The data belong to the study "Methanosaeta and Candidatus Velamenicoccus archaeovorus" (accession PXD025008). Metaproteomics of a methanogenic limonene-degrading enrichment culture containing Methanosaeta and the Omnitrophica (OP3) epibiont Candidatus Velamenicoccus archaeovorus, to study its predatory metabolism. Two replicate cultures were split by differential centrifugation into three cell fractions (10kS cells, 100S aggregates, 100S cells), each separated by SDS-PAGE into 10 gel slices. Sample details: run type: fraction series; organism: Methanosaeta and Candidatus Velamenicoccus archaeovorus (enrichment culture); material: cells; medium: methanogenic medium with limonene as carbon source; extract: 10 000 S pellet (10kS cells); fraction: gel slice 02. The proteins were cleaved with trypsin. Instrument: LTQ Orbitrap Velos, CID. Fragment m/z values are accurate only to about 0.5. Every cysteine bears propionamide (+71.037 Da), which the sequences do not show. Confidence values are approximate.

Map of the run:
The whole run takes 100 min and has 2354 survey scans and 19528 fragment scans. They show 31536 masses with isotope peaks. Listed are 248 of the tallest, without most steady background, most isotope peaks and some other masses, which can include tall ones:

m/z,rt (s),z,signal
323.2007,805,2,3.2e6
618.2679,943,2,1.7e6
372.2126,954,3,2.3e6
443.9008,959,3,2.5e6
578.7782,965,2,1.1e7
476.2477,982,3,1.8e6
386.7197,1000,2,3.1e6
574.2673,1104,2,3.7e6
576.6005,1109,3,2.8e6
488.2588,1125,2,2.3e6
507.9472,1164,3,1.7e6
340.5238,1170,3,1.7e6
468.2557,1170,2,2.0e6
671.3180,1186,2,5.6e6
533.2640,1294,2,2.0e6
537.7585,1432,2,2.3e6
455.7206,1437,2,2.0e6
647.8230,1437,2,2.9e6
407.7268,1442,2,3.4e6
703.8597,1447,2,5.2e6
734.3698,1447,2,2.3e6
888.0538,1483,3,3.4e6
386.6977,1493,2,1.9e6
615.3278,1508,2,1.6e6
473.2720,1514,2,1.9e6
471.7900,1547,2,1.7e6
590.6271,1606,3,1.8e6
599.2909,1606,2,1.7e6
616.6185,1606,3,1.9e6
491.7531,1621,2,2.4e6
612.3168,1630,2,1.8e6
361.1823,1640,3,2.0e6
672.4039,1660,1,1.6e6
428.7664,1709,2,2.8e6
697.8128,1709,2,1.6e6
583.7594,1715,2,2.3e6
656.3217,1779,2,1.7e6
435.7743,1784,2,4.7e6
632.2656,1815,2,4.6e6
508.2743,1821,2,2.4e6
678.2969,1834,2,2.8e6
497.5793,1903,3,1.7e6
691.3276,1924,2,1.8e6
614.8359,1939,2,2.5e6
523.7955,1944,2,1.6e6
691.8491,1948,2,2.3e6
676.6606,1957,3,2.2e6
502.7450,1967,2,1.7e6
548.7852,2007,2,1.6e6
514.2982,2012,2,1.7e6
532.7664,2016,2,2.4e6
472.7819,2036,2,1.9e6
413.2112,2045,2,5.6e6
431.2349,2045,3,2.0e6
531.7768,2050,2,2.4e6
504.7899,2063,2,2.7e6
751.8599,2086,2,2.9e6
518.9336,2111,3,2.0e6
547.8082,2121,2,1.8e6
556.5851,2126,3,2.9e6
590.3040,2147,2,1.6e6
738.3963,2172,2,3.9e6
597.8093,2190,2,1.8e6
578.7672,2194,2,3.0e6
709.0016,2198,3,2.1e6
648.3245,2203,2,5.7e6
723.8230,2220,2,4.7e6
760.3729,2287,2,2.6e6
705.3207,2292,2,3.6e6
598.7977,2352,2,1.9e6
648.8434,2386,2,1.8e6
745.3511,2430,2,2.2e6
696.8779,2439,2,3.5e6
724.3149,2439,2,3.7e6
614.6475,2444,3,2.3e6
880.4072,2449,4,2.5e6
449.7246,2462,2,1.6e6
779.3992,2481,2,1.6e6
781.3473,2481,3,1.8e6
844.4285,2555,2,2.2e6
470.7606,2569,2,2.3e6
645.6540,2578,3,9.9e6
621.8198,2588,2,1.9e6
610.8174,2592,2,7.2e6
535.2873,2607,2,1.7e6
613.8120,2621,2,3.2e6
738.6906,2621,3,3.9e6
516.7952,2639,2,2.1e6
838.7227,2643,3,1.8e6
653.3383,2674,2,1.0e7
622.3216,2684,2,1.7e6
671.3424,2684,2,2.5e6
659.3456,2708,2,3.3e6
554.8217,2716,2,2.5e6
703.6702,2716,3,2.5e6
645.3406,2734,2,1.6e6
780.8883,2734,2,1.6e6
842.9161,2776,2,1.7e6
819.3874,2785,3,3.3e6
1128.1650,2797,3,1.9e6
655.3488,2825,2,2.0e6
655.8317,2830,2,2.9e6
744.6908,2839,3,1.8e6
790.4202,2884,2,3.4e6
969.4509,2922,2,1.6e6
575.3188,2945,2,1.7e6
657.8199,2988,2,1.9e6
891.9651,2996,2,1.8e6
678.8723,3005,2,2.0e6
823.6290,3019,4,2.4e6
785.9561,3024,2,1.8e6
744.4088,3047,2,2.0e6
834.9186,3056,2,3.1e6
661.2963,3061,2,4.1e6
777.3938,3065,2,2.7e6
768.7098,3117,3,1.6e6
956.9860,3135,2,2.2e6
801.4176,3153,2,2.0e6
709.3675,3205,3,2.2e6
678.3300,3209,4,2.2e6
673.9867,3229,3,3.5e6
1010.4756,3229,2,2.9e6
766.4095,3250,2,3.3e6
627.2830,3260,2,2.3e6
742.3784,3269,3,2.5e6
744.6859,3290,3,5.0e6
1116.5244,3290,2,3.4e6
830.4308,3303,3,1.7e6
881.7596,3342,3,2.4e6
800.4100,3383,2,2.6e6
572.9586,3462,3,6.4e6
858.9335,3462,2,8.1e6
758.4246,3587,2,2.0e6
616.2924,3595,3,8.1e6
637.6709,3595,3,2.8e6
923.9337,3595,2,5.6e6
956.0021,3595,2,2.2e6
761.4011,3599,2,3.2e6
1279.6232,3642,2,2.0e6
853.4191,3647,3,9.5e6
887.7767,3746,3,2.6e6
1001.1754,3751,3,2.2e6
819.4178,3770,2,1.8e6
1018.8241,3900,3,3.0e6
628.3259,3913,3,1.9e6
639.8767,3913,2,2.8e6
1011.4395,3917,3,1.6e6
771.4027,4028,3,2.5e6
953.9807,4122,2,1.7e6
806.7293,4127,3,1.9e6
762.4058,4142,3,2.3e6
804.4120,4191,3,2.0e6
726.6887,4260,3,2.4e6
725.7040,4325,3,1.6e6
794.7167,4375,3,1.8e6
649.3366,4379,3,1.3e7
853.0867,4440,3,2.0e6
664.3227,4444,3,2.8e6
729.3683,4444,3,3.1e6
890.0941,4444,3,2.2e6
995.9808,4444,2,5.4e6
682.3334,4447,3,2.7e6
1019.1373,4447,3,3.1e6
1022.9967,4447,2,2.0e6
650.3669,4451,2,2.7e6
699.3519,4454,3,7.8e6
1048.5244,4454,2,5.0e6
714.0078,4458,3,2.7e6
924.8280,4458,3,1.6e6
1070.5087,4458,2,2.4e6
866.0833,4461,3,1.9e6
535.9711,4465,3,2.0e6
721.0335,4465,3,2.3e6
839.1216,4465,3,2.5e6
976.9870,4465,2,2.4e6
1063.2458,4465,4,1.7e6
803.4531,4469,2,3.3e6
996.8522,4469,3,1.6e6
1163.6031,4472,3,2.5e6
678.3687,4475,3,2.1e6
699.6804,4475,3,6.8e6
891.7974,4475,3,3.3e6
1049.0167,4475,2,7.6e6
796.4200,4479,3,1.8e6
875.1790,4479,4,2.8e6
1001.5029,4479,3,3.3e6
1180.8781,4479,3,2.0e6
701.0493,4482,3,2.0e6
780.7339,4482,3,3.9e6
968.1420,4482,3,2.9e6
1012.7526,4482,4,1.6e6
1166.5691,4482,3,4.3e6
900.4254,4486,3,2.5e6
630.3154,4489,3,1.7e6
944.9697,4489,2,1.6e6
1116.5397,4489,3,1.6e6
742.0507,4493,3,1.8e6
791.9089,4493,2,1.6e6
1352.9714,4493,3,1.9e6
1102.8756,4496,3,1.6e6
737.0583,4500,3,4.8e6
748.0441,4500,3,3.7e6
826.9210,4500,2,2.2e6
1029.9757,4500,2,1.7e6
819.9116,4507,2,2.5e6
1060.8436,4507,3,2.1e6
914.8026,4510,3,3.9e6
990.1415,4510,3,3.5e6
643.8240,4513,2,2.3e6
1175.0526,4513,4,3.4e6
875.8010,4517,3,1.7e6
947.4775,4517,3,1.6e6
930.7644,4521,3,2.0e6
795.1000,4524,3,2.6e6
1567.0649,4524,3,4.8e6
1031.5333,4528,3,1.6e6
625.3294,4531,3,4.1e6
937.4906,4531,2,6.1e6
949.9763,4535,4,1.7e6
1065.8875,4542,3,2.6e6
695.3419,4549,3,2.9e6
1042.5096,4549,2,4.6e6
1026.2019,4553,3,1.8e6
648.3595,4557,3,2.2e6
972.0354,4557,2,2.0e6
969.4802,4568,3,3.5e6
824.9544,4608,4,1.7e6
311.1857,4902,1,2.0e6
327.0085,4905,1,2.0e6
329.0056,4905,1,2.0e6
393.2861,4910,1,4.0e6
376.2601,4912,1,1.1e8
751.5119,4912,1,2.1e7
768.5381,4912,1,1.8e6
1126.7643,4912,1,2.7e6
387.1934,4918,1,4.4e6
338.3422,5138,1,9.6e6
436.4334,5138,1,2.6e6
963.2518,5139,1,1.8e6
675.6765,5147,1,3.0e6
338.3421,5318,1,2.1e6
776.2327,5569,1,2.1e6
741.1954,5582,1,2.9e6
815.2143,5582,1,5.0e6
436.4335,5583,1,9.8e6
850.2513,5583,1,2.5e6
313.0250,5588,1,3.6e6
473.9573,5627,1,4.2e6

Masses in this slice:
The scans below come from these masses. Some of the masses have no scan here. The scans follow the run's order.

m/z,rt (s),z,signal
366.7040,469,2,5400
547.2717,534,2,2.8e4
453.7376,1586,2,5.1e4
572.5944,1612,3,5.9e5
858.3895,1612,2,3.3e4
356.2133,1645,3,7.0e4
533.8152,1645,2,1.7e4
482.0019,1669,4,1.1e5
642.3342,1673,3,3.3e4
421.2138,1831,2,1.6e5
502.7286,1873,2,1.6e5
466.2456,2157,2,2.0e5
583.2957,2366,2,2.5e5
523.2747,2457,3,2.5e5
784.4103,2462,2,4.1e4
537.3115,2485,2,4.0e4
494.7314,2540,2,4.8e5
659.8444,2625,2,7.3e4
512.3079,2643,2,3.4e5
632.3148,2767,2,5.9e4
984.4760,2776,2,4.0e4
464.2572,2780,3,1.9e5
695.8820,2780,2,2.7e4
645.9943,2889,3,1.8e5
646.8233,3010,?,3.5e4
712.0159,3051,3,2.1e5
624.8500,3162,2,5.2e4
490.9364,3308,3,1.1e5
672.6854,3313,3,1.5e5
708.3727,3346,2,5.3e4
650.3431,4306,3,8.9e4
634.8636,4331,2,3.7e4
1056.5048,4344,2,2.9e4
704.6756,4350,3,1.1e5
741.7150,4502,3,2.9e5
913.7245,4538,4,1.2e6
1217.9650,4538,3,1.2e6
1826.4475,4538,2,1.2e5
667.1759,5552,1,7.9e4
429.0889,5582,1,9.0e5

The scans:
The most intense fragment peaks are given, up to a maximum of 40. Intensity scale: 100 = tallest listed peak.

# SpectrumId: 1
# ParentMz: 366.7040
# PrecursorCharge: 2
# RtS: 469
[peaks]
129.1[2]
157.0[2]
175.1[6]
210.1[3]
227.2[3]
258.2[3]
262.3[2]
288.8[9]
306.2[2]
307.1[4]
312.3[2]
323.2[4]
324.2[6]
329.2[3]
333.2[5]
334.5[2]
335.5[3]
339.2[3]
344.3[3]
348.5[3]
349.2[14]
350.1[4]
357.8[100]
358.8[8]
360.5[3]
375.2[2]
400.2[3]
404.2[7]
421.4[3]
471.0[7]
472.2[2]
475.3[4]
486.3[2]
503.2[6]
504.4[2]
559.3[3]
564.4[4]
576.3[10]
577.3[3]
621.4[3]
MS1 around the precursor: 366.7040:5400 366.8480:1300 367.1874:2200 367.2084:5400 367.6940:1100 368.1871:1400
Fragment assignments: 129.1 [a_2], 157.0 [b_2], 175.1 [y_1], 258.2 [b_3], 262.3 [y_2], 288.8 [y_6^2], 329.2 [b_4], 333.2 [y_3], 357.8 [prec-H2O^2], 400.2 [b_5], 404.2 [y_4], 475.3 [y_5], 559.3 [y_6-NH3], 576.3 [y_6], 577.3 [y_6 iso1]
Candidate: GVTAAASR (90%)

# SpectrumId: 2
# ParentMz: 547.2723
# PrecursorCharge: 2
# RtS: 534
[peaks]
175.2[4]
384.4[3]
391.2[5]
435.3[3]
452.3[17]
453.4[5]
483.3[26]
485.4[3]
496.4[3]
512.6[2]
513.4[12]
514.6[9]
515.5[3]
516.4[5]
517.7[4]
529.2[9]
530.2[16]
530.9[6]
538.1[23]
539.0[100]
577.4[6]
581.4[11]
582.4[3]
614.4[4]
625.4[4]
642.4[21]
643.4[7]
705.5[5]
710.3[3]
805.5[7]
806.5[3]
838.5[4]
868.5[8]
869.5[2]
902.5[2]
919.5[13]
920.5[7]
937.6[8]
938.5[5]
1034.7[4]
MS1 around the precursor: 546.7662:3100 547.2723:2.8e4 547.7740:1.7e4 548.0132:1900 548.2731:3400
Fragment assignments: 175.2 [y_1], 384.4 [b_3], 435.3 [y_3-NH3], 452.3 [y_3], 453.4 [y_3 iso1], 485.4 [a_4], 496.4 [b_4-NH3], 513.4 [b_4], 538.1 [prec-H2O^2], 581.4 [y_4], 582.4 [y_4 iso1], 614.4 [a_5], 625.4 [b_5-NH3], 642.4 [b_5], 643.4 [b_5 iso1], 710.3 [y_5], 805.5 [b_6], 806.5 [b_6 iso1], 838.5 [y_6], 902.5 [b_7-NH3], 919.5 [b_7], 937.6 [y_7], 938.5 [y_7 iso1]
Candidate: RVQEEYNR (99%)

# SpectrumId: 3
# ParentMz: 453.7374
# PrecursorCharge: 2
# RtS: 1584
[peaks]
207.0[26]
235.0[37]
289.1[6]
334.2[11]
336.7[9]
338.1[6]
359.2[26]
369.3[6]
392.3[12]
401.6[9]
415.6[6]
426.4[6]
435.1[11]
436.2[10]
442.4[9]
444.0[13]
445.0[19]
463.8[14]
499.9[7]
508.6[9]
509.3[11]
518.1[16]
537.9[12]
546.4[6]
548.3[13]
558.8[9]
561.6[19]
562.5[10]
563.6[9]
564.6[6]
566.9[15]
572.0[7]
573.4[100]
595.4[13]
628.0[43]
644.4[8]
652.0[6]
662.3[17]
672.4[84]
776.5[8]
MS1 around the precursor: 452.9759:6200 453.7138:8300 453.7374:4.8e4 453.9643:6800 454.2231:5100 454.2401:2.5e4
Fragment assignments: 207.0 [a_2], 235.0 [b_2], 334.2 [b_3], 336.7 [y_6^2], 359.2 [y_3], 445.0 [prec-H2O^2], 548.3 [b_5], 573.4 [y_5], 672.4 [y_6]
Candidate: YAVDVSPR (90%)

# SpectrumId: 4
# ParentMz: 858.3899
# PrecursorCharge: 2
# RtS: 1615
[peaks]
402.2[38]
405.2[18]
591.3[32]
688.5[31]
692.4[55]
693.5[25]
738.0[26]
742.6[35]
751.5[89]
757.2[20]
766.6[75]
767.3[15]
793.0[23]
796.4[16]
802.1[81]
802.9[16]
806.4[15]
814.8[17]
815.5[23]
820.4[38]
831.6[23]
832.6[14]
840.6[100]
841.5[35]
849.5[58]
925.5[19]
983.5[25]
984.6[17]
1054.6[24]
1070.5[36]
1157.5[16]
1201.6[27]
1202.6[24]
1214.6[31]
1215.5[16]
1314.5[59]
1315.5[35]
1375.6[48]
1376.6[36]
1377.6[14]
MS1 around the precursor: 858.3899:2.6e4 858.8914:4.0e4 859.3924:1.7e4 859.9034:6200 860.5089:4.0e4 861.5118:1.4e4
Fragment assignments: 402.2 [y_4], 688.5 [y_11^2], 738.0 [y_12^2], 766.6 [y_13^2], 796.4 [y_7], 814.8 [y_14^2], 849.5 [prec-H2O^2], 925.5 [y_8], 1054.6 [y_9], 1201.6 [y_10], 1202.6 [y_10 iso1], 1314.5 [b_11], 1315.5 [b_11 iso1], 1375.6 [y_11], 1376.6 [y_11 iso1]
Candidate: SPGVCFEEEQHPTGK (99%)

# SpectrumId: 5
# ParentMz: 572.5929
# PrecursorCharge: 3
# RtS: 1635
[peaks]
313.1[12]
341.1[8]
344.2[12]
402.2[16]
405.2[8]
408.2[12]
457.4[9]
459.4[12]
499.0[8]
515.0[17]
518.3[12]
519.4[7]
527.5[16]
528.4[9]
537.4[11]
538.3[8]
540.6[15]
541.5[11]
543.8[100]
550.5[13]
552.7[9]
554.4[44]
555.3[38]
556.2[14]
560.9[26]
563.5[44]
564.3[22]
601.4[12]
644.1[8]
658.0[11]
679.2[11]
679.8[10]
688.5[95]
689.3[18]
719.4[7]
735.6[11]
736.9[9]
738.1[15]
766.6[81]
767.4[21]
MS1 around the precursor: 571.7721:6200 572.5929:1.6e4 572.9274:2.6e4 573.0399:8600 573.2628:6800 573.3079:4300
The same neutral mass as scan 4, at another charge and at about the same time. Shared peaks include that scan's y_4, y_11^2, y_12^2 and y_13^2.
Fragment assignments: 341.1 [b_4], 402.2 [y_4], 459.4 [y_11^3], 543.8 [y_14^3], 601.4 [y_10^2], 658.0 [b_11^2], 688.5 [y_11^2], 738.1 [y_12^2], 766.6 [y_13^2]
Candidate: SPGVCFEEEQHPTGK (90%)

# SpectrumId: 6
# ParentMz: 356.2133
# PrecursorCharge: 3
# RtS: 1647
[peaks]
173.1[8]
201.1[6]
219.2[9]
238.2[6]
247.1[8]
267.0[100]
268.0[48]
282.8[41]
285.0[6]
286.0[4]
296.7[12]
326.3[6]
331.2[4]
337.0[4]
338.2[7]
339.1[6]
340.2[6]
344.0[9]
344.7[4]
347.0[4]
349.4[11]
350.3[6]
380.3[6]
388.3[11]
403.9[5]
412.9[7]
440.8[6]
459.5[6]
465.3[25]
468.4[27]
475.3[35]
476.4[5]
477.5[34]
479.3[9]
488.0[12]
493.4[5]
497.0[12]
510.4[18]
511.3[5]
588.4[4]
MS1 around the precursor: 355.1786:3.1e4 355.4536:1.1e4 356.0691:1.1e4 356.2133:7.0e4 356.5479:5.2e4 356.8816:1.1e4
Fragment assignments: 238.2 [y_5^2], 296.7 [b_5^2], 380.3 [b_3], 388.3 [y_4], 412.9 [y_8^2], 468.4 [y_9-H2O^2], 475.3 [y_5], 476.4 [y_5 iso1], 477.5 [y_9^2], 479.3 [b_4], 588.4 [y_6]
Candidate: LEHVLSGALK (99%)

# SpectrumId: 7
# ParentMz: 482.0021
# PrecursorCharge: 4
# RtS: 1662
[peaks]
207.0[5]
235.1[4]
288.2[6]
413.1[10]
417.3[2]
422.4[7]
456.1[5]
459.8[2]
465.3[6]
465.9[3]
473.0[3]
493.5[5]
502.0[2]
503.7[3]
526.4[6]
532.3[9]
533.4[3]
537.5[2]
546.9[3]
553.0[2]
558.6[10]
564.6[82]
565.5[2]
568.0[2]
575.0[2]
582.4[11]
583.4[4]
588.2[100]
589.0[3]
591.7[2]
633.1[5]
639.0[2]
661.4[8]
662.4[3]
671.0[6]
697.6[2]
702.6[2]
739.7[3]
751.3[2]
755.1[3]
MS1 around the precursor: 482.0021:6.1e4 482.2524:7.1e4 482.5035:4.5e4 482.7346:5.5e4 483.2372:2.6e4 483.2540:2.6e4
Fragment assignments: 207.0 [a_2], 235.1 [b_2], 288.2 [y_2], 417.3 [y_3], 532.3 [y_4], 533.4 [y_4 iso1], 564.6 [y_14^3], 582.4 [y_15-H2O^3 or y_15-NH3^3], 588.2 [y_15^3], 633.1 [b_11^2], 661.4 [y_5], 662.4 [y_5 iso1], 671.0 [y_11^2], 755.1 [b_13^2]
Candidate: YANVHNQKPLVEDELR (99%)

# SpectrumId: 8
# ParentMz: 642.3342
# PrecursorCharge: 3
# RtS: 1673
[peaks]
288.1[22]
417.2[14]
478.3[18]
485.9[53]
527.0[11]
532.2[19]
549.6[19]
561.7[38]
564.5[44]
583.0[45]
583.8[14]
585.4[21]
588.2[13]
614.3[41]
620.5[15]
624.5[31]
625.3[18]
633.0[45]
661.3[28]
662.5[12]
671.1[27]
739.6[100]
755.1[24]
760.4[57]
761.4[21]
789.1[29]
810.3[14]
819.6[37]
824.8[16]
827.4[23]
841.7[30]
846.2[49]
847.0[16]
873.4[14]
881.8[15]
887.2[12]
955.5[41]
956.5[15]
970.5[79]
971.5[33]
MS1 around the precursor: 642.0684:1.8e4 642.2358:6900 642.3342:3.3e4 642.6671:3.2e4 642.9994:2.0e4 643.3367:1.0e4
The same neutral mass as scan 7, at another charge and at about the same time. Shared peaks include that scan's b_13^2, y_2, y_3, y_4, y_5, y_11^2, y_14^3 and y_15^3.
Fragment assignments: 288.1 [y_2], 417.2 [y_3], 478.3 [b_8^2], 485.9 [y_8^2], 527.0 [b_9^2], 532.2 [y_4], 564.5 [y_14^3], 585.4 [b_5], 588.2 [y_15^3], 614.3 [y_10^2], 633.0 [b_11^2], 661.3 [y_5], 662.5 [y_5 iso1], 671.1 [y_11^2], 739.6 [y_12^2], 755.1 [b_13^2], 760.4 [y_6], 761.4 [y_6 iso1], 789.1 [y_13^2], 810.3 [b_7-NH3 or b_14-H2O^2], 819.6 [b_14^2], 827.4 [b_7], 846.2 [y_14^2], 873.4 [y_7], 881.8 [y_15^2], 955.5 [b_8], 956.5 [b_8 iso1], 970.5 [y_8], 971.5 [y_8 iso1]
Candidate: YANVHNQKPLVEDELR (99%)

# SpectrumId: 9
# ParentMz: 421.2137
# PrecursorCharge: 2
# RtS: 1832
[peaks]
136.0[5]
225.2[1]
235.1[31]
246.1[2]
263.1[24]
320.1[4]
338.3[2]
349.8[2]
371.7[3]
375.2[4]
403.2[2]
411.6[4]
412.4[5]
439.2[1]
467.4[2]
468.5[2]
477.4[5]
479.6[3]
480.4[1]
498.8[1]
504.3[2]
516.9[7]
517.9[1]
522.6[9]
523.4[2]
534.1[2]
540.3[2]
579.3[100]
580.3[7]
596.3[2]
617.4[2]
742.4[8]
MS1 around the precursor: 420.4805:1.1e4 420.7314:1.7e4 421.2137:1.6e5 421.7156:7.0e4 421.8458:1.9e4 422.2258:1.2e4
Fragment assignments: 136.0 [immonium Y], 235.1 [a_2], 263.1 [b_2], 320.1 [b_3], 371.7 [y_6^2], 375.2 [y_3], 412.4 [prec-H2O^2], 522.6 [y_4], 523.4 [y_4 iso1], 579.3 [y_5], 580.3 [y_5 iso1], 742.4 [y_6]
Candidate: VYGFEAR (99%)

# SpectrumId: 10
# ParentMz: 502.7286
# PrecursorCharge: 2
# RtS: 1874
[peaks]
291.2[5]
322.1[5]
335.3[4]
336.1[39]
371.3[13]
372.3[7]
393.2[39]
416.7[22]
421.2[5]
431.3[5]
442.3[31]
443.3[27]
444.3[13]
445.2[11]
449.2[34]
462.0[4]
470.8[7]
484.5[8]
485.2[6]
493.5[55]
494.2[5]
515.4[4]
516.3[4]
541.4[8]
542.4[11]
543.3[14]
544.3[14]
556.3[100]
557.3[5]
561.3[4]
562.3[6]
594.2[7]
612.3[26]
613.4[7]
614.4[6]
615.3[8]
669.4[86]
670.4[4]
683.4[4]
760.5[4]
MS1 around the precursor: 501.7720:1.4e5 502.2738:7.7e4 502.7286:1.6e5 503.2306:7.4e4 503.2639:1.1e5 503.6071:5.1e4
Fragment assignments: 322.1 [y_2], 335.3 [y_5^2], 336.1 [b_3], 393.2 [y_3], 416.7 [y_6^2], 421.2 [a_4], 431.3 [b_4-H2O], 449.2 [b_4], 493.5 [prec-H2O^2], 556.3 [y_4], 557.3 [y_4 iso1], 594.2 [b_5-H2O], 612.3 [b_5], 613.4 [b_5 iso1], 669.4 [y_5], 670.4 [y_5 iso1], 683.4 [b_6]
Candidate: DGYLYAM(ox)R (99%)

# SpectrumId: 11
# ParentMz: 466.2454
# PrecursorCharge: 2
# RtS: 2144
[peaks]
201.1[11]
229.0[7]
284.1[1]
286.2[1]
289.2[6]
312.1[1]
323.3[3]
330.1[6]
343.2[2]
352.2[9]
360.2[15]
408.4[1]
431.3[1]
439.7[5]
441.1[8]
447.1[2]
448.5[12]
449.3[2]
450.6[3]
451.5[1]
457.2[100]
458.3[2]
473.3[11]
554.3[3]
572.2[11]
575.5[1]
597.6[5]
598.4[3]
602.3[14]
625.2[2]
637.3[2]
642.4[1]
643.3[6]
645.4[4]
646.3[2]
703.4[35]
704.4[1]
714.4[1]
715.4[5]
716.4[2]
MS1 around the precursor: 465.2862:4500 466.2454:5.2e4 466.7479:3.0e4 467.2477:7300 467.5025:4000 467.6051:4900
Fragment assignments: 201.1 [a_2], 229.0 [b_2], 289.2 [y_2], 330.1 [b_3], 352.2 [y_6^2], 360.2 [y_3], 441.1 [b_4-H2O], 457.2 [prec-H2O^2], 473.3 [y_4], 554.3 [b_5-H2O], 572.2 [b_5], 602.3 [y_5], 643.3 [b_6], 703.4 [y_6], 704.4 [y_6 iso1]
Candidate: DLTELANR (99%)

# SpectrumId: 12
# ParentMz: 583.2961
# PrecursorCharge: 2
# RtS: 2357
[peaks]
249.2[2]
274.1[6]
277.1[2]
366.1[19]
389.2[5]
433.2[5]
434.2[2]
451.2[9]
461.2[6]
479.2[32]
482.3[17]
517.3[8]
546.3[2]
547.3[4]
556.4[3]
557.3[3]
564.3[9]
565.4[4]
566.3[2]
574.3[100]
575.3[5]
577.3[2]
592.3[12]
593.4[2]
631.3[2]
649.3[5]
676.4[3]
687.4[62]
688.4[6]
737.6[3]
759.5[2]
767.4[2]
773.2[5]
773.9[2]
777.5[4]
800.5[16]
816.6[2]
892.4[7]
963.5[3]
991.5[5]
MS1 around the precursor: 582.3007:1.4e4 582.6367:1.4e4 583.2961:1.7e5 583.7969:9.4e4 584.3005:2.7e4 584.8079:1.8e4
Fragment assignments: 274.1 [y_2], 366.1 [b_3], 389.2 [y_3], 451.2 [a_4], 461.2 [b_4-H2O], 479.2 [b_4], 482.3 [y_8^2], 517.3 [y_4], 564.3 [a_5], 592.3 [b_5], 593.4 [b_5 iso1], 631.3 [b_6-H2O], 649.3 [b_6], 687.4 [y_6], 688.4 [y_6 iso1], 777.5 [b_7], 800.5 [y_7], 892.4 [b_8], 991.5 [b_9]
Candidate: SDYILGQDVR (99%)

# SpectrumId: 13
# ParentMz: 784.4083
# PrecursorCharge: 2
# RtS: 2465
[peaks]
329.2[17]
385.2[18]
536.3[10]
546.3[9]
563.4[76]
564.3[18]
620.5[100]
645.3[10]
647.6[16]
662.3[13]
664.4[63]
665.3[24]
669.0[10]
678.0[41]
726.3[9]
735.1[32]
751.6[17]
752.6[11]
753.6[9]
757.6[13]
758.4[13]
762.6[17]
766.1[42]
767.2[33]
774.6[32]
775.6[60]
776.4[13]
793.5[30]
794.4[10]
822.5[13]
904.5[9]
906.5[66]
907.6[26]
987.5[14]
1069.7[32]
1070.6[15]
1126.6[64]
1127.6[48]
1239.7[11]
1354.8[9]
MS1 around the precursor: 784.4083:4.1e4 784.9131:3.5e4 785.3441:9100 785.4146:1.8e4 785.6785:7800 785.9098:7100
Fragment assignments: 329.2 [b_3], 546.3 [y_4-NH3], 563.4 [y_4], 564.3 [y_4 iso1], 620.5 [y_10^2], 645.3 [b_6-NH3], 662.3 [b_6], 664.4 [y_5], 665.3 [y_5 iso1], 669.0 [y_11-H2O^2], 678.0 [y_11^2], 735.1 [y_12^2], 775.6 [prec-H2O^2], 793.5 [y_6], 794.4 [y_6 iso1], 904.5 [b_8], 906.5 [y_7], 907.6 [y_7 iso1], 987.5 [b_9-H2O], 1069.7 [y_8], 1070.6 [y_8 iso1], 1126.6 [y_9], 1127.6 [y_9 iso1], 1239.7 [y_10], 1354.8 [y_11]
Candidate: VNDLGYLETPYRK (99%)

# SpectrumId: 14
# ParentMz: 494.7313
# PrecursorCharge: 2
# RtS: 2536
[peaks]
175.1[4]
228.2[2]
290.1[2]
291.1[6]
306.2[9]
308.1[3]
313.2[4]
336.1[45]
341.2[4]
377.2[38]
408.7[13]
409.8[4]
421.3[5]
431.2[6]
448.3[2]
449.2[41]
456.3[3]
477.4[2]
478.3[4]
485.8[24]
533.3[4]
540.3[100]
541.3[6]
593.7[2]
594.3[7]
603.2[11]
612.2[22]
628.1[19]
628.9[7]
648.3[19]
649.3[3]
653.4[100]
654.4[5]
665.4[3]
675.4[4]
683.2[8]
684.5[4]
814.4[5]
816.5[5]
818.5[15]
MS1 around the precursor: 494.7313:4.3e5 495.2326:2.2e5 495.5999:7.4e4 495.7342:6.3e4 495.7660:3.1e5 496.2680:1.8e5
Relative to scan 10, the neutral mass is about 15.99 Da lighter. Recurring here: scan 10's b_3, b_4, b_5 and b_6. Shifted by that mass, divided by the ion's charge: that scan's y_2 to 306.2, y_3 to 377.2, y_4 to 540.3, y_5 to 653.4, y_6^2 to 408.7.
Fragment assignments: 175.1 [y_1], 306.2 [y_2], 308.1 [a_3], 336.1 [b_3], 377.2 [y_3], 408.7 [y_6^2], 421.3 [a_4], 431.2 [b_4-H2O], 449.2 [b_4], 485.8 [prec-H2O^2], 540.3 [y_4], 541.3 [y_4 iso1], 594.3 [b_5-H2O], 612.2 [b_5], 653.4 [y_5], 654.4 [y_5 iso1], 665.4 [b_6-H2O], 683.2 [b_6], 814.4 [b_7], 816.5 [y_6]
Candidate: DGYLYAMR (99%)

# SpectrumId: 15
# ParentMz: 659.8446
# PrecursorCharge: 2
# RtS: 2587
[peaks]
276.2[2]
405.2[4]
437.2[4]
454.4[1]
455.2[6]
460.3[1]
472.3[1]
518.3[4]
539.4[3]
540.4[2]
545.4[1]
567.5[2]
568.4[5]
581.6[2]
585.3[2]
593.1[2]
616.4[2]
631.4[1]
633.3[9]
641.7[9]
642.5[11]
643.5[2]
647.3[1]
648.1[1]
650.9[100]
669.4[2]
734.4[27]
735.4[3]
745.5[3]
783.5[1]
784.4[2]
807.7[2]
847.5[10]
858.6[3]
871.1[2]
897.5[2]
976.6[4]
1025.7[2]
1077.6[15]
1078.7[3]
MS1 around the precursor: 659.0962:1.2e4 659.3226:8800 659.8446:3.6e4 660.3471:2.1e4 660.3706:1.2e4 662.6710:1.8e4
Fragment assignments: 276.2 [y_2], 405.2 [y_3], 455.2 [b_4-NH3], 472.3 [b_4], 518.3 [y_4], 539.4 [y_9^2], 568.4 [b_5-NH3], 585.3 [b_5], 633.3 [y_5], 650.9 [prec-H2O^2], 734.4 [y_6], 735.4 [y_6 iso1], 847.5 [y_7], 976.6 [y_8], 1077.6 [y_9], 1078.7 [y_9 iso1]
Candidate: QITEITDLETR (99%)

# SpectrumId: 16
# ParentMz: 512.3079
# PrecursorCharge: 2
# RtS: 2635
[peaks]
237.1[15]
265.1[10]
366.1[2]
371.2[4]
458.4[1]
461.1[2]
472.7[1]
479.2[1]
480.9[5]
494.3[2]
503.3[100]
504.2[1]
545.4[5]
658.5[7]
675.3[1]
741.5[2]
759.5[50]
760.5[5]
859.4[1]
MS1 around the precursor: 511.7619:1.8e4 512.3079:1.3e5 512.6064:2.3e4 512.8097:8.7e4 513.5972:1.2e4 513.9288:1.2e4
Fragment assignments: 237.1 [a_2], 265.1 [b_2], 371.2 [y_7-H2O^2], 461.1 [b_4-H2O], 503.3 [prec-H2O^2], 545.4 [y_5], 658.5 [y_6], 759.5 [y_7]
Candidate: TYTLSIVVK (99%)

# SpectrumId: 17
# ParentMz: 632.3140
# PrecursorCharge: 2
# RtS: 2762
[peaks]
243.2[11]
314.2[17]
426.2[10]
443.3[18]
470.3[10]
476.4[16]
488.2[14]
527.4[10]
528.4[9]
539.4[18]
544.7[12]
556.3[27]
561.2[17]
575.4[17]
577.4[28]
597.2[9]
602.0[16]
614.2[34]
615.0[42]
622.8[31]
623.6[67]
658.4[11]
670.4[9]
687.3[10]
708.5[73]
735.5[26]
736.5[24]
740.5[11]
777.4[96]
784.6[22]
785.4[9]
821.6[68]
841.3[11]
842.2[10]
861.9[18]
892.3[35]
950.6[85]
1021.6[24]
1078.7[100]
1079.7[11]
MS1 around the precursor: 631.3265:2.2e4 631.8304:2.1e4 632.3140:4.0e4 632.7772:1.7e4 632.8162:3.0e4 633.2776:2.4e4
Fragment assignments: 243.2 [b_3], 314.2 [b_4], 426.2 [b_5-NH3], 443.3 [b_5], 476.4 [y_4], 556.3 [b_6], 575.4 [y_11^2], 577.4 [y_5], 623.6 [prec-H2O^2], 670.4 [b_7-NH3], 687.3 [b_7], 708.5 [y_6], 821.6 [y_7], 950.6 [y_8], 1021.6 [y_9], 1078.7 [y_10], 1079.7 [y_10 iso1]
Candidate: NAGAEIMTDLTK (99%)

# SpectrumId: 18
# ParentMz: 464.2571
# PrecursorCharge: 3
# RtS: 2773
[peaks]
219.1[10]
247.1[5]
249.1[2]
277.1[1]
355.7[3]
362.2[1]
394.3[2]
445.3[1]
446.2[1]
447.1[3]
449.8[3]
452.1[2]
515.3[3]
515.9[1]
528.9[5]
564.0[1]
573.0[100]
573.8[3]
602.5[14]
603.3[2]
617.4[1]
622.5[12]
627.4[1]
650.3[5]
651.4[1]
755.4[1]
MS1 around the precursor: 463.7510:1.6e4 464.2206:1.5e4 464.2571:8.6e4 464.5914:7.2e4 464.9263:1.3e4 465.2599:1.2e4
Fragment assignments: 219.1 [a_2], 247.1 [b_2], 394.3 [y_7^2], 449.8 [y_8-H2O^2], 515.3 [y_9^2], 573.0 [y_10^2], 622.5 [y_11^2]
Candidate: FVDIEGIDNLKK (90%)

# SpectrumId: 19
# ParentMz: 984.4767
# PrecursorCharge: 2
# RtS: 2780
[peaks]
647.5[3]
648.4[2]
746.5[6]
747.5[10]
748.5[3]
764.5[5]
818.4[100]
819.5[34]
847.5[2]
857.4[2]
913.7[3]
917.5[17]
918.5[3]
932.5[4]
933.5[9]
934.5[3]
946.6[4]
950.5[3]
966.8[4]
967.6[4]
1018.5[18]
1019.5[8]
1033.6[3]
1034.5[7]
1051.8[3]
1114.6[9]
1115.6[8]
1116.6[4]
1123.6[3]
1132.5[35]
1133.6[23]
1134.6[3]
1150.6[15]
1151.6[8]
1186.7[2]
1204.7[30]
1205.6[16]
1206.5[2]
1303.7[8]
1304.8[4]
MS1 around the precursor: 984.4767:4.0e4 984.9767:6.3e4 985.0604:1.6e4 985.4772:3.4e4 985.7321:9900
Fragment assignments: 746.5 [b_8-H2O], 747.5 [b_8-NH3], 748.5 [b_8-NH3 iso1], 764.5 [b_8], 818.4 [y_7], 819.5 [y_7 iso1], 917.5 [y_8], 918.5 [y_8 iso1], 932.5 [b_9-H2O], 933.5 [b_9-NH3], 934.5 [b_9-NH3 iso1], 950.5 [b_9], 1018.5 [y_9], 1019.5 [y_9 iso1], 1033.6 [b_10-H2O], 1034.5 [b_10-NH3], 1132.5 [b_11-H2O], 1133.6 [b_11-H2O iso1], 1150.6 [b_11], 1151.6 [b_11 iso1], 1186.7 [y_10-H2O], 1204.7 [y_10], 1205.6 [y_10 iso1], 1303.7 [y_11], 1304.8 [y_11 iso1]
Candidate: AANTGSYVWTVPQTTTDR (90%)

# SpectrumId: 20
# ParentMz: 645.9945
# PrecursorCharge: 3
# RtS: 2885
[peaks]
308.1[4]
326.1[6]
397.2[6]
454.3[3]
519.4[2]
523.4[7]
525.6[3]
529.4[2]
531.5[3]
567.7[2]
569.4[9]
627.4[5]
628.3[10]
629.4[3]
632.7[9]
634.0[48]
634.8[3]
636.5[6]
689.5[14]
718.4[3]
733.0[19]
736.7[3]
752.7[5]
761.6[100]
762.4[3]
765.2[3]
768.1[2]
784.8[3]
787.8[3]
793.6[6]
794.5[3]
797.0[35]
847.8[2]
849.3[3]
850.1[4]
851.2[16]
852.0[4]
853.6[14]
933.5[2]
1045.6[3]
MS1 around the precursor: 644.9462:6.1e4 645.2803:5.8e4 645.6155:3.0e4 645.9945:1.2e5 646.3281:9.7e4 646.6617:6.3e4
Fragment assignments: 326.1 [b_3-H2O], 397.2 [b_4-H2O], 519.4 [y_8^2], 569.4 [y_15^3], 632.7 [y_10^2], 689.5 [y_11^2], 733.0 [y_12^2], 761.6 [y_13^2], 797.0 [y_14^2], 853.6 [y_15^2], 933.5 [y_7-NH3]
Candidate: ETLAGSLNISM(ox)EELEKR (90%)

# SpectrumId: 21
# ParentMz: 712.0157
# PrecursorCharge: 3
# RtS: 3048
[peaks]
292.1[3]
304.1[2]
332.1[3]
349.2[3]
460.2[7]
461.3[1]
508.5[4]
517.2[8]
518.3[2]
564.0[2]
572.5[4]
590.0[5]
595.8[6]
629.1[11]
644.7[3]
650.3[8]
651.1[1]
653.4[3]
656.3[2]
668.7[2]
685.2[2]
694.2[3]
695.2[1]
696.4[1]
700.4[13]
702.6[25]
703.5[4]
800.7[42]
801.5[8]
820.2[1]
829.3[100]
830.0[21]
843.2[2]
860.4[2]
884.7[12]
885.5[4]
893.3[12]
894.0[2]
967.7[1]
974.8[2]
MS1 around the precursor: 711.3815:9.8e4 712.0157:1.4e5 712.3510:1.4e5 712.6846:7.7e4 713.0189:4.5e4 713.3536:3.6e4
Fragment assignments: 460.2 [b_4-H2O], 461.3 [b_4-H2O iso1], 508.5 [y_9^2], 517.2 [b_5-H2O], 518.3 [b_5-H2O iso1], 572.5 [y_10^2], 595.8 [y_16^3], 629.1 [y_11^2], 650.3 [y_17^3], 702.6 [y_12^2], 800.7 [y_14^2], 829.3 [y_15^2], 893.3 [y_16^2 or b_16-H2O^2]
Candidate: EGYQGPVFIQGDHFQVNAK (99%)

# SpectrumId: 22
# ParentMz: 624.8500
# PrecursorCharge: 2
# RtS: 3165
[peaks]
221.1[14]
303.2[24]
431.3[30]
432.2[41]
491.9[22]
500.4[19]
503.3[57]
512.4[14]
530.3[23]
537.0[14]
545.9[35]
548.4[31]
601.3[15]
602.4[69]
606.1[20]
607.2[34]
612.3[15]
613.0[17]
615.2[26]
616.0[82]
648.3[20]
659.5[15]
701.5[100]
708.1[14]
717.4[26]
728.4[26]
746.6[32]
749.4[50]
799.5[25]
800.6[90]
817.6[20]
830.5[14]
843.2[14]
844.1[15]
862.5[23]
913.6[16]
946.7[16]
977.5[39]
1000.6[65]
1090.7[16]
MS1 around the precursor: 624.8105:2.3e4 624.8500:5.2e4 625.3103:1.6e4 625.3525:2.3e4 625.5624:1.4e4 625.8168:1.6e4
Fragment assignments: 221.1 [a_2], 303.2 [y_3], 431.3 [b_4-H2O], 432.2 [y_4], 491.9 [y_10-H2O^2], 503.3 [y_5], 530.3 [b_5-H2O], 548.4 [b_5], 602.4 [y_6], 616.0 [prec-H2O^2], 701.5 [y_7], 728.4 [b_7-H2O], 746.6 [b_7], 799.5 [b_8-H2O], 800.6 [y_8], 817.6 [b_8], 913.6 [y_9], 946.7 [b_9], 1000.6 [y_10]
Candidate: TFSIVVVAEGAR (99%)

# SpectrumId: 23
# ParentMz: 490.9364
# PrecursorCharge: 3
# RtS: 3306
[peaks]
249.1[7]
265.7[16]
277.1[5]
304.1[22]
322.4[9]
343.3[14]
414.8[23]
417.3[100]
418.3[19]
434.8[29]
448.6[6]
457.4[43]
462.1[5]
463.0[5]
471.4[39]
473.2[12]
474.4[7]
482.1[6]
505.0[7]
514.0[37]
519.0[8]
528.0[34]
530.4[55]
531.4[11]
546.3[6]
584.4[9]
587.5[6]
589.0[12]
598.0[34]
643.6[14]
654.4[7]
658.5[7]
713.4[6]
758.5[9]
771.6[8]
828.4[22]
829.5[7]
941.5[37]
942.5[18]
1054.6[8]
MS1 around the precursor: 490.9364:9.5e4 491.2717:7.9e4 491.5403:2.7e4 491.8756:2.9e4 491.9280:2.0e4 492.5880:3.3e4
Fragment assignments: 249.1 [a_2], 265.7 [y_4^2], 277.1 [b_2], 304.1 [y_2], 322.4 [y_5^2], 414.8 [b_7^2], 417.3 [y_3], 418.3 [y_3 iso1], 471.4 [b_8^2], 519.0 [b_9-H2O^2], 528.0 [b_9^2], 530.4 [y_4], 531.4 [y_4 iso1], 584.4 [b_10^2], 589.0 [y_10-H2O^2], 598.0 [y_10^2], 643.6 [y_5], 654.4 [y_11^2], 713.4 [b_6], 758.5 [y_6], 828.4 [b_7], 829.5 [b_7 iso1], 941.5 [b_8], 942.5 [b_8 iso1], 1054.6 [b_9]
Candidate: YLEHGIDILIER (99%)

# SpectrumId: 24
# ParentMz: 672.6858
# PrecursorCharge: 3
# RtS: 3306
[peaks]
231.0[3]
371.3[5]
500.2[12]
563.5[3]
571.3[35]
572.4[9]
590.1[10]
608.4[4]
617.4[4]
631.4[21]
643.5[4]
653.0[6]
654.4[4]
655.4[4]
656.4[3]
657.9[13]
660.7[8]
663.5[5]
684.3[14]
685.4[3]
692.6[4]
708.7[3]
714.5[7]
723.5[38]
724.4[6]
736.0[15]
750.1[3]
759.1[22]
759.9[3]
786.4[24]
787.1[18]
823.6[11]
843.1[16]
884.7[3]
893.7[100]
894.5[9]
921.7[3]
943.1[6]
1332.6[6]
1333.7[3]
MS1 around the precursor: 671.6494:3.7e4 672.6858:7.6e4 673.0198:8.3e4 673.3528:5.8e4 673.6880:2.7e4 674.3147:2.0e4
Fragment assignments: 231.0 [b_2], 371.3 [y_3], 500.2 [y_4], 563.5 [y_10^2], 571.3 [y_5], 572.4 [y_5 iso1], 590.1 [y_16-H2O^3], 631.4 [b_11^2], 657.9 [b_12-H2O^2], 684.3 [y_6], 685.4 [y_6 iso1], 692.6 [y_12^2], 714.5 [b_13-H2O^2], 723.5 [b_13^2], 736.0 [y_13^2], 750.1 [b_14-H2O^2], 759.1 [b_14^2], 786.4 [y_14^2], 823.6 [b_15^2], 843.1 [y_15^2], 884.7 [y_16-H2O^2], 893.7 [y_16^2], 921.7 [b_17^2], 943.1 [y_17^2], 1332.6 [b_12], 1333.7 [b_12 iso1]
Candidate: MVTITSEEVRDAIAEPVR (99%)

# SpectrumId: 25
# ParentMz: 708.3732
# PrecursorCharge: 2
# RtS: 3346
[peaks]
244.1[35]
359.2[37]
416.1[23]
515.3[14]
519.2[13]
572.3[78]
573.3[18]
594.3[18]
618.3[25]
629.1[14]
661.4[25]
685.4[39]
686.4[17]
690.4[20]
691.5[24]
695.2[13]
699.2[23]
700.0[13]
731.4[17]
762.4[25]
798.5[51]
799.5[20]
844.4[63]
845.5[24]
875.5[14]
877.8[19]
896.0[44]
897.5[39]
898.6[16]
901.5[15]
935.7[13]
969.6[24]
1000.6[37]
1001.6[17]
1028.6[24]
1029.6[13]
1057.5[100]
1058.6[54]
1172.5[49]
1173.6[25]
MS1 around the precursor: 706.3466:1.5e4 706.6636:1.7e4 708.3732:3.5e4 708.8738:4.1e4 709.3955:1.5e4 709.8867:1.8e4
Fragment assignments: 244.1 [y_2], 359.2 [y_3], 416.1 [y_4], 515.3 [y_5], 519.2 [b_5], 572.3 [y_6], 573.3 [y_6 iso1], 618.3 [b_6], 685.4 [y_7], 686.4 [y_7 iso1], 699.2 [prec-H2O^2], 731.4 [b_7], 798.5 [y_8], 799.5 [y_8 iso1], 844.4 [b_8], 845.5 [b_8 iso1], 897.5 [y_9], 898.6 [y_9 iso1], 901.5 [b_9], 1000.6 [b_10], 1001.6 [b_10 iso1], 1028.6 [y_10], 1029.6 [y_10 iso1], 1057.5 [b_11], 1058.6 [b_11 iso1], 1172.5 [b_12], 1173.6 [b_12 iso1]
Candidate: AGMQMVILGVGDPK (99%)

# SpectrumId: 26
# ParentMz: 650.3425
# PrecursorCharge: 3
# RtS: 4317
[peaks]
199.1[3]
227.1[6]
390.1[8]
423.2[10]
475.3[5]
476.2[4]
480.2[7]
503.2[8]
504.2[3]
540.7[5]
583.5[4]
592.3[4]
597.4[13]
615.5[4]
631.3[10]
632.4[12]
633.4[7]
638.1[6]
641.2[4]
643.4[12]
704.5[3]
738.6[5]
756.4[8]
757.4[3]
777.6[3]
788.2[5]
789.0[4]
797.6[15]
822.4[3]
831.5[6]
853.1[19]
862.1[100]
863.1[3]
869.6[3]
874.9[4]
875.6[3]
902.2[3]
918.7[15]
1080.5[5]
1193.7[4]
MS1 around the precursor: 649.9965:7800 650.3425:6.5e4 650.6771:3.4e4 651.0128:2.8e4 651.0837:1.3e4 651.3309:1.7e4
Fragment assignments: 199.1 [a_2], 227.1 [b_2], 423.2 [y_3], 480.2 [y_4], 540.7 [b_9^2], 597.4 [b_10^2], 643.4 [y_5], 704.5 [y_12^2], 756.4 [y_6], 757.4 [y_6 iso1], 797.6 [y_13^2], 853.1 [y_14-H2O^2], 862.1 [y_14^2], 869.6 [y_7], 902.2 [b_15^2], 918.7 [y_15^2], 1080.5 [b_9], 1193.7 [b_10]
Candidate: ILEWNHASELLYGYLK (99%)

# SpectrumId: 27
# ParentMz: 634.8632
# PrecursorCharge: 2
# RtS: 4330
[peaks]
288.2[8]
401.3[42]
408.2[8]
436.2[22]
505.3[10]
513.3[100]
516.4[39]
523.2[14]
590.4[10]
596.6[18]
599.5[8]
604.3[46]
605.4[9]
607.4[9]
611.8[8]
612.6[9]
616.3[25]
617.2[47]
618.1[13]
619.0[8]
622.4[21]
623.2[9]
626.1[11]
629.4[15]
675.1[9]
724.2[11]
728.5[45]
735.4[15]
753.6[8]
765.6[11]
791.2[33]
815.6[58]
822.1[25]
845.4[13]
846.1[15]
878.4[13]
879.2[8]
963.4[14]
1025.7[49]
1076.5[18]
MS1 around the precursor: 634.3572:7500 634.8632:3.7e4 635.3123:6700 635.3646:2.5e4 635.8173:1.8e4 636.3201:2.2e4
Fragment assignments: 288.2 [y_2], 401.3 [y_3], 408.2 [y_7^2], 436.2 [b_4-H2O], 513.3 [y_9^2], 516.4 [y_4], 622.4 [b_6-H2O], 623.2 [b_6-H2O iso1], 626.1 [prec-H2O^2], 629.4 [y_5], 728.5 [y_6], 735.4 [b_7-H2O], 753.6 [b_7], 815.6 [y_7], 1025.7 [y_9]
Candidate: ENPLSVIDLIR (99%)

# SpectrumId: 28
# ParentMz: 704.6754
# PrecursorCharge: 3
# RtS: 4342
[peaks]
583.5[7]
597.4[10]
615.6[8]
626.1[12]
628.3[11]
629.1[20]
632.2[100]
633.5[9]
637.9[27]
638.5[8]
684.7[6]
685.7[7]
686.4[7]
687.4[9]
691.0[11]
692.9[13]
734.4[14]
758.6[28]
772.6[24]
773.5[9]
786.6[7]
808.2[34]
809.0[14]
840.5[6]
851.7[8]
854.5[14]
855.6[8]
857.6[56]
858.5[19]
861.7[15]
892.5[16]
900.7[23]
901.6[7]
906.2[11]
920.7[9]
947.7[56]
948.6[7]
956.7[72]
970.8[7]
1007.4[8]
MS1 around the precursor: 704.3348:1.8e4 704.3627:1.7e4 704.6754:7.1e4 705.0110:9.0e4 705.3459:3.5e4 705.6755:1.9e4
Fragment assignments: 597.4 [b_6], 628.3 [y_12^2], 684.7 [y_13^2], 734.4 [y_7], 758.6 [y_14^2], 857.6 [b_8], 861.7 [b_17^2], 892.5 [y_9], 947.7 [y_18-H2O^2], 956.7 [y_18^2]
Candidate: AEPVSLFIDTFGTGQASDEK (90%)

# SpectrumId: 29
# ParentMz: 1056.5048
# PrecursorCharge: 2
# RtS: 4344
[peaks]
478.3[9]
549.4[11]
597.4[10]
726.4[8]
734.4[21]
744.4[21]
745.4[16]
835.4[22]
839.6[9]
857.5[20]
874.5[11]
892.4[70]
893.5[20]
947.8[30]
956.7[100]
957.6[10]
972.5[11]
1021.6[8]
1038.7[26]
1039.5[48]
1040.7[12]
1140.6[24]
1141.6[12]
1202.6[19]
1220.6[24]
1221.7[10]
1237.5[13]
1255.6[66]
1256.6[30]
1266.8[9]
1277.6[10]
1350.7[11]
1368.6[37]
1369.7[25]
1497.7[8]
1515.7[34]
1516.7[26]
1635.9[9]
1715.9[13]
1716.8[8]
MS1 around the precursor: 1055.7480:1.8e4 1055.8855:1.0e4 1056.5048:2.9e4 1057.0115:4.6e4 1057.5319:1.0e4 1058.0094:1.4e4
The same neutral mass as scan 28, in a different charge state and at about the same time. The peaks in common include that scan's b_6, b_8, y_7, y_9 and y_18^2.
Fragment assignments: 478.3 [y_4], 549.4 [y_5], 597.4 [b_6], 726.4 [b_7-H2O], 734.4 [y_7], 744.4 [b_7], 835.4 [y_8], 839.6 [b_8-H2O], 857.5 [b_8], 874.5 [y_9-H2O], 892.4 [y_9], 893.5 [y_9 iso1], 956.7 [y_18^2], 972.5 [b_9], 1039.5 [y_10], 1040.7 [y_10 iso1], 1140.6 [y_11], 1141.6 [y_11 iso1], 1202.6 [b_11-H2O], 1220.6 [b_11], 1221.7 [b_11 iso1], 1237.5 [y_12-H2O], 1255.6 [y_12], 1256.6 [y_12 iso1], 1277.6 [b_12], 1350.7 [a_13 or y_13-H2O], 1368.6 [y_13], 1369.7 [y_13 iso1], 1497.7 [y_14-H2O], 1515.7 [y_14], 1516.7 [y_14 iso1], 1715.9 [y_16], 1716.8 [y_16 iso1]
Candidate: AEPVSLFIDTFGTGQASDEK (99%)

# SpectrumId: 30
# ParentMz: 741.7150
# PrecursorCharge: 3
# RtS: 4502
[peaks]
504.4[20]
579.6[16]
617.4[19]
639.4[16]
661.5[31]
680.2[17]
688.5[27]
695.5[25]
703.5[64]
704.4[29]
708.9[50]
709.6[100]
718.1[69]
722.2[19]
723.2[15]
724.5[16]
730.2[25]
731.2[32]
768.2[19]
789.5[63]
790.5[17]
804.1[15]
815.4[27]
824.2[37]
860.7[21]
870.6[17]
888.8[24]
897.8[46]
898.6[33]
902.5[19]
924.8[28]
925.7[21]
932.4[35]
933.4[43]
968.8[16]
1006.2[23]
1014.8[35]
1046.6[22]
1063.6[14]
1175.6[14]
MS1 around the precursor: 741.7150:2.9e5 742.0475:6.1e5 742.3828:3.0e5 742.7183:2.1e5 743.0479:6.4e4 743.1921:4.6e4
Fragment assignments: 504.4 [y_4], 617.4 [y_5], 661.5 [b_11^2], 688.5 [y_6], 708.9 [b_12-H2O^2], 718.1 [b_12^2], 789.5 [y_7], 790.5 [y_7 iso1], 804.1 [b_14^2], 860.7 [b_15^2], 902.5 [y_8], 968.8 [b_17^2 or y_16^2]
Candidate: SAKYEEELGQWITAIESIR (90%)

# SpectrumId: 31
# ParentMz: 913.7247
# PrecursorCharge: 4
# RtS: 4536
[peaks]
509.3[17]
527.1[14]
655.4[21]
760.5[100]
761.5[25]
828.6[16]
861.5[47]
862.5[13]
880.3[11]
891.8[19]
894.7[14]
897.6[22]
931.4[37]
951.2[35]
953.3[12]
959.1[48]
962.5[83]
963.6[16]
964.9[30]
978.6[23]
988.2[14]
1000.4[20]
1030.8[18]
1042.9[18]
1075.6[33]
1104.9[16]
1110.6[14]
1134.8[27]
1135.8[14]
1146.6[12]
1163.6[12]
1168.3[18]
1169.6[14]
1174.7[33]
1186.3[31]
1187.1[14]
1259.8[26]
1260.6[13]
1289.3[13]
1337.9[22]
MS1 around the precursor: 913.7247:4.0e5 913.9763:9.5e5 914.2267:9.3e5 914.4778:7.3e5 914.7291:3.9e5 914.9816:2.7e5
Fragment assignments: 509.3 [b_5-H2O], 655.4 [b_6], 760.5 [y_7], 761.5 [y_7 iso1], 861.5 [y_8], 862.5 [y_8 iso1], 894.7 [b_16^2], 951.2 [b_17^2], 962.5 [y_9], 963.6 [y_9 iso1], 978.6 [b_9], 1075.6 [y_10], 1104.9 [y_20^2], 1134.8 [b_11], 1135.8 [b_11 iso1], 1174.7 [y_11], 1186.3 [y_21^2], 1259.8 [y_22^2], 1289.3 [b_23^2], 1337.9 [y_24^2]
Candidate: TNPTIQPILGVFYDNNLVDFTDVITTPTNTSIK (90%)

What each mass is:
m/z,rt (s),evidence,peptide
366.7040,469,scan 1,GVTAAASR
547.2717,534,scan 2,RVQEEYNR
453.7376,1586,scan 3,YAVDVSPR
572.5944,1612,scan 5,SPGVCFEEEQHPTGK
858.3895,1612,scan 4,SPGVCFEEEQHPTGK
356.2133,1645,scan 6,LEHVLSGALK
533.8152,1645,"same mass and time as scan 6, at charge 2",LEHVLSGALK
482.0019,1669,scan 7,YANVHNQKPLVEDELR
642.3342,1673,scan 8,YANVHNQKPLVEDELR
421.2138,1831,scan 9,VYGFEAR
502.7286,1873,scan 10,DGYLYAM(ox)R
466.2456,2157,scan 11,DLTELANR
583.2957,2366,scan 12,SDYILGQDVR
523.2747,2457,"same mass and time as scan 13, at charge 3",VNDLGYLETPYRK
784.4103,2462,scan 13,VNDLGYLETPYRK
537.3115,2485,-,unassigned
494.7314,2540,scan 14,DGYLYAMR
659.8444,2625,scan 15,QITEITDLETR
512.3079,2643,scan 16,TYTLSIVVK
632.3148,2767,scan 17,NAGAEIMTDLTK
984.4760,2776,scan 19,AANTGSYVWTVPQTTTDR
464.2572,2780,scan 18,FVDIEGIDNLKK
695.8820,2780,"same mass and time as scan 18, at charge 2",FVDIEGIDNLKK
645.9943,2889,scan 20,ETLAGSLNISM(ox)EELEKR
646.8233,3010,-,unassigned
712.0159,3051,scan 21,EGYQGPVFIQGDHFQVNAK
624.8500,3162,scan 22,TFSIVVVAEGAR
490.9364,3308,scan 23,YLEHGIDILIER
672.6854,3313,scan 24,MVTITSEEVRDAIAEPVR
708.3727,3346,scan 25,AGMQMVILGVGDPK
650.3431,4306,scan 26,ILEWNHASELLYGYLK
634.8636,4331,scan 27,ENPLSVIDLIR
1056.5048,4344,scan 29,AEPVSLFIDTFGTGQASDEK
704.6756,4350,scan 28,AEPVSLFIDTFGTGQASDEK
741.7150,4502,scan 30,SAKYEEELGQWITAIESIR
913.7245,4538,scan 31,TNPTIQPILGVFYDNNLVDFTDVITTPTNTSIK
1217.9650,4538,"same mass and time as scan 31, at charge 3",TNPTIQPILGVFYDNNLVDFTDVITTPTNTSIK
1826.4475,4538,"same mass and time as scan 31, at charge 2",TNPTIQPILGVFYDNNLVDFTDVITTPTNTSIK
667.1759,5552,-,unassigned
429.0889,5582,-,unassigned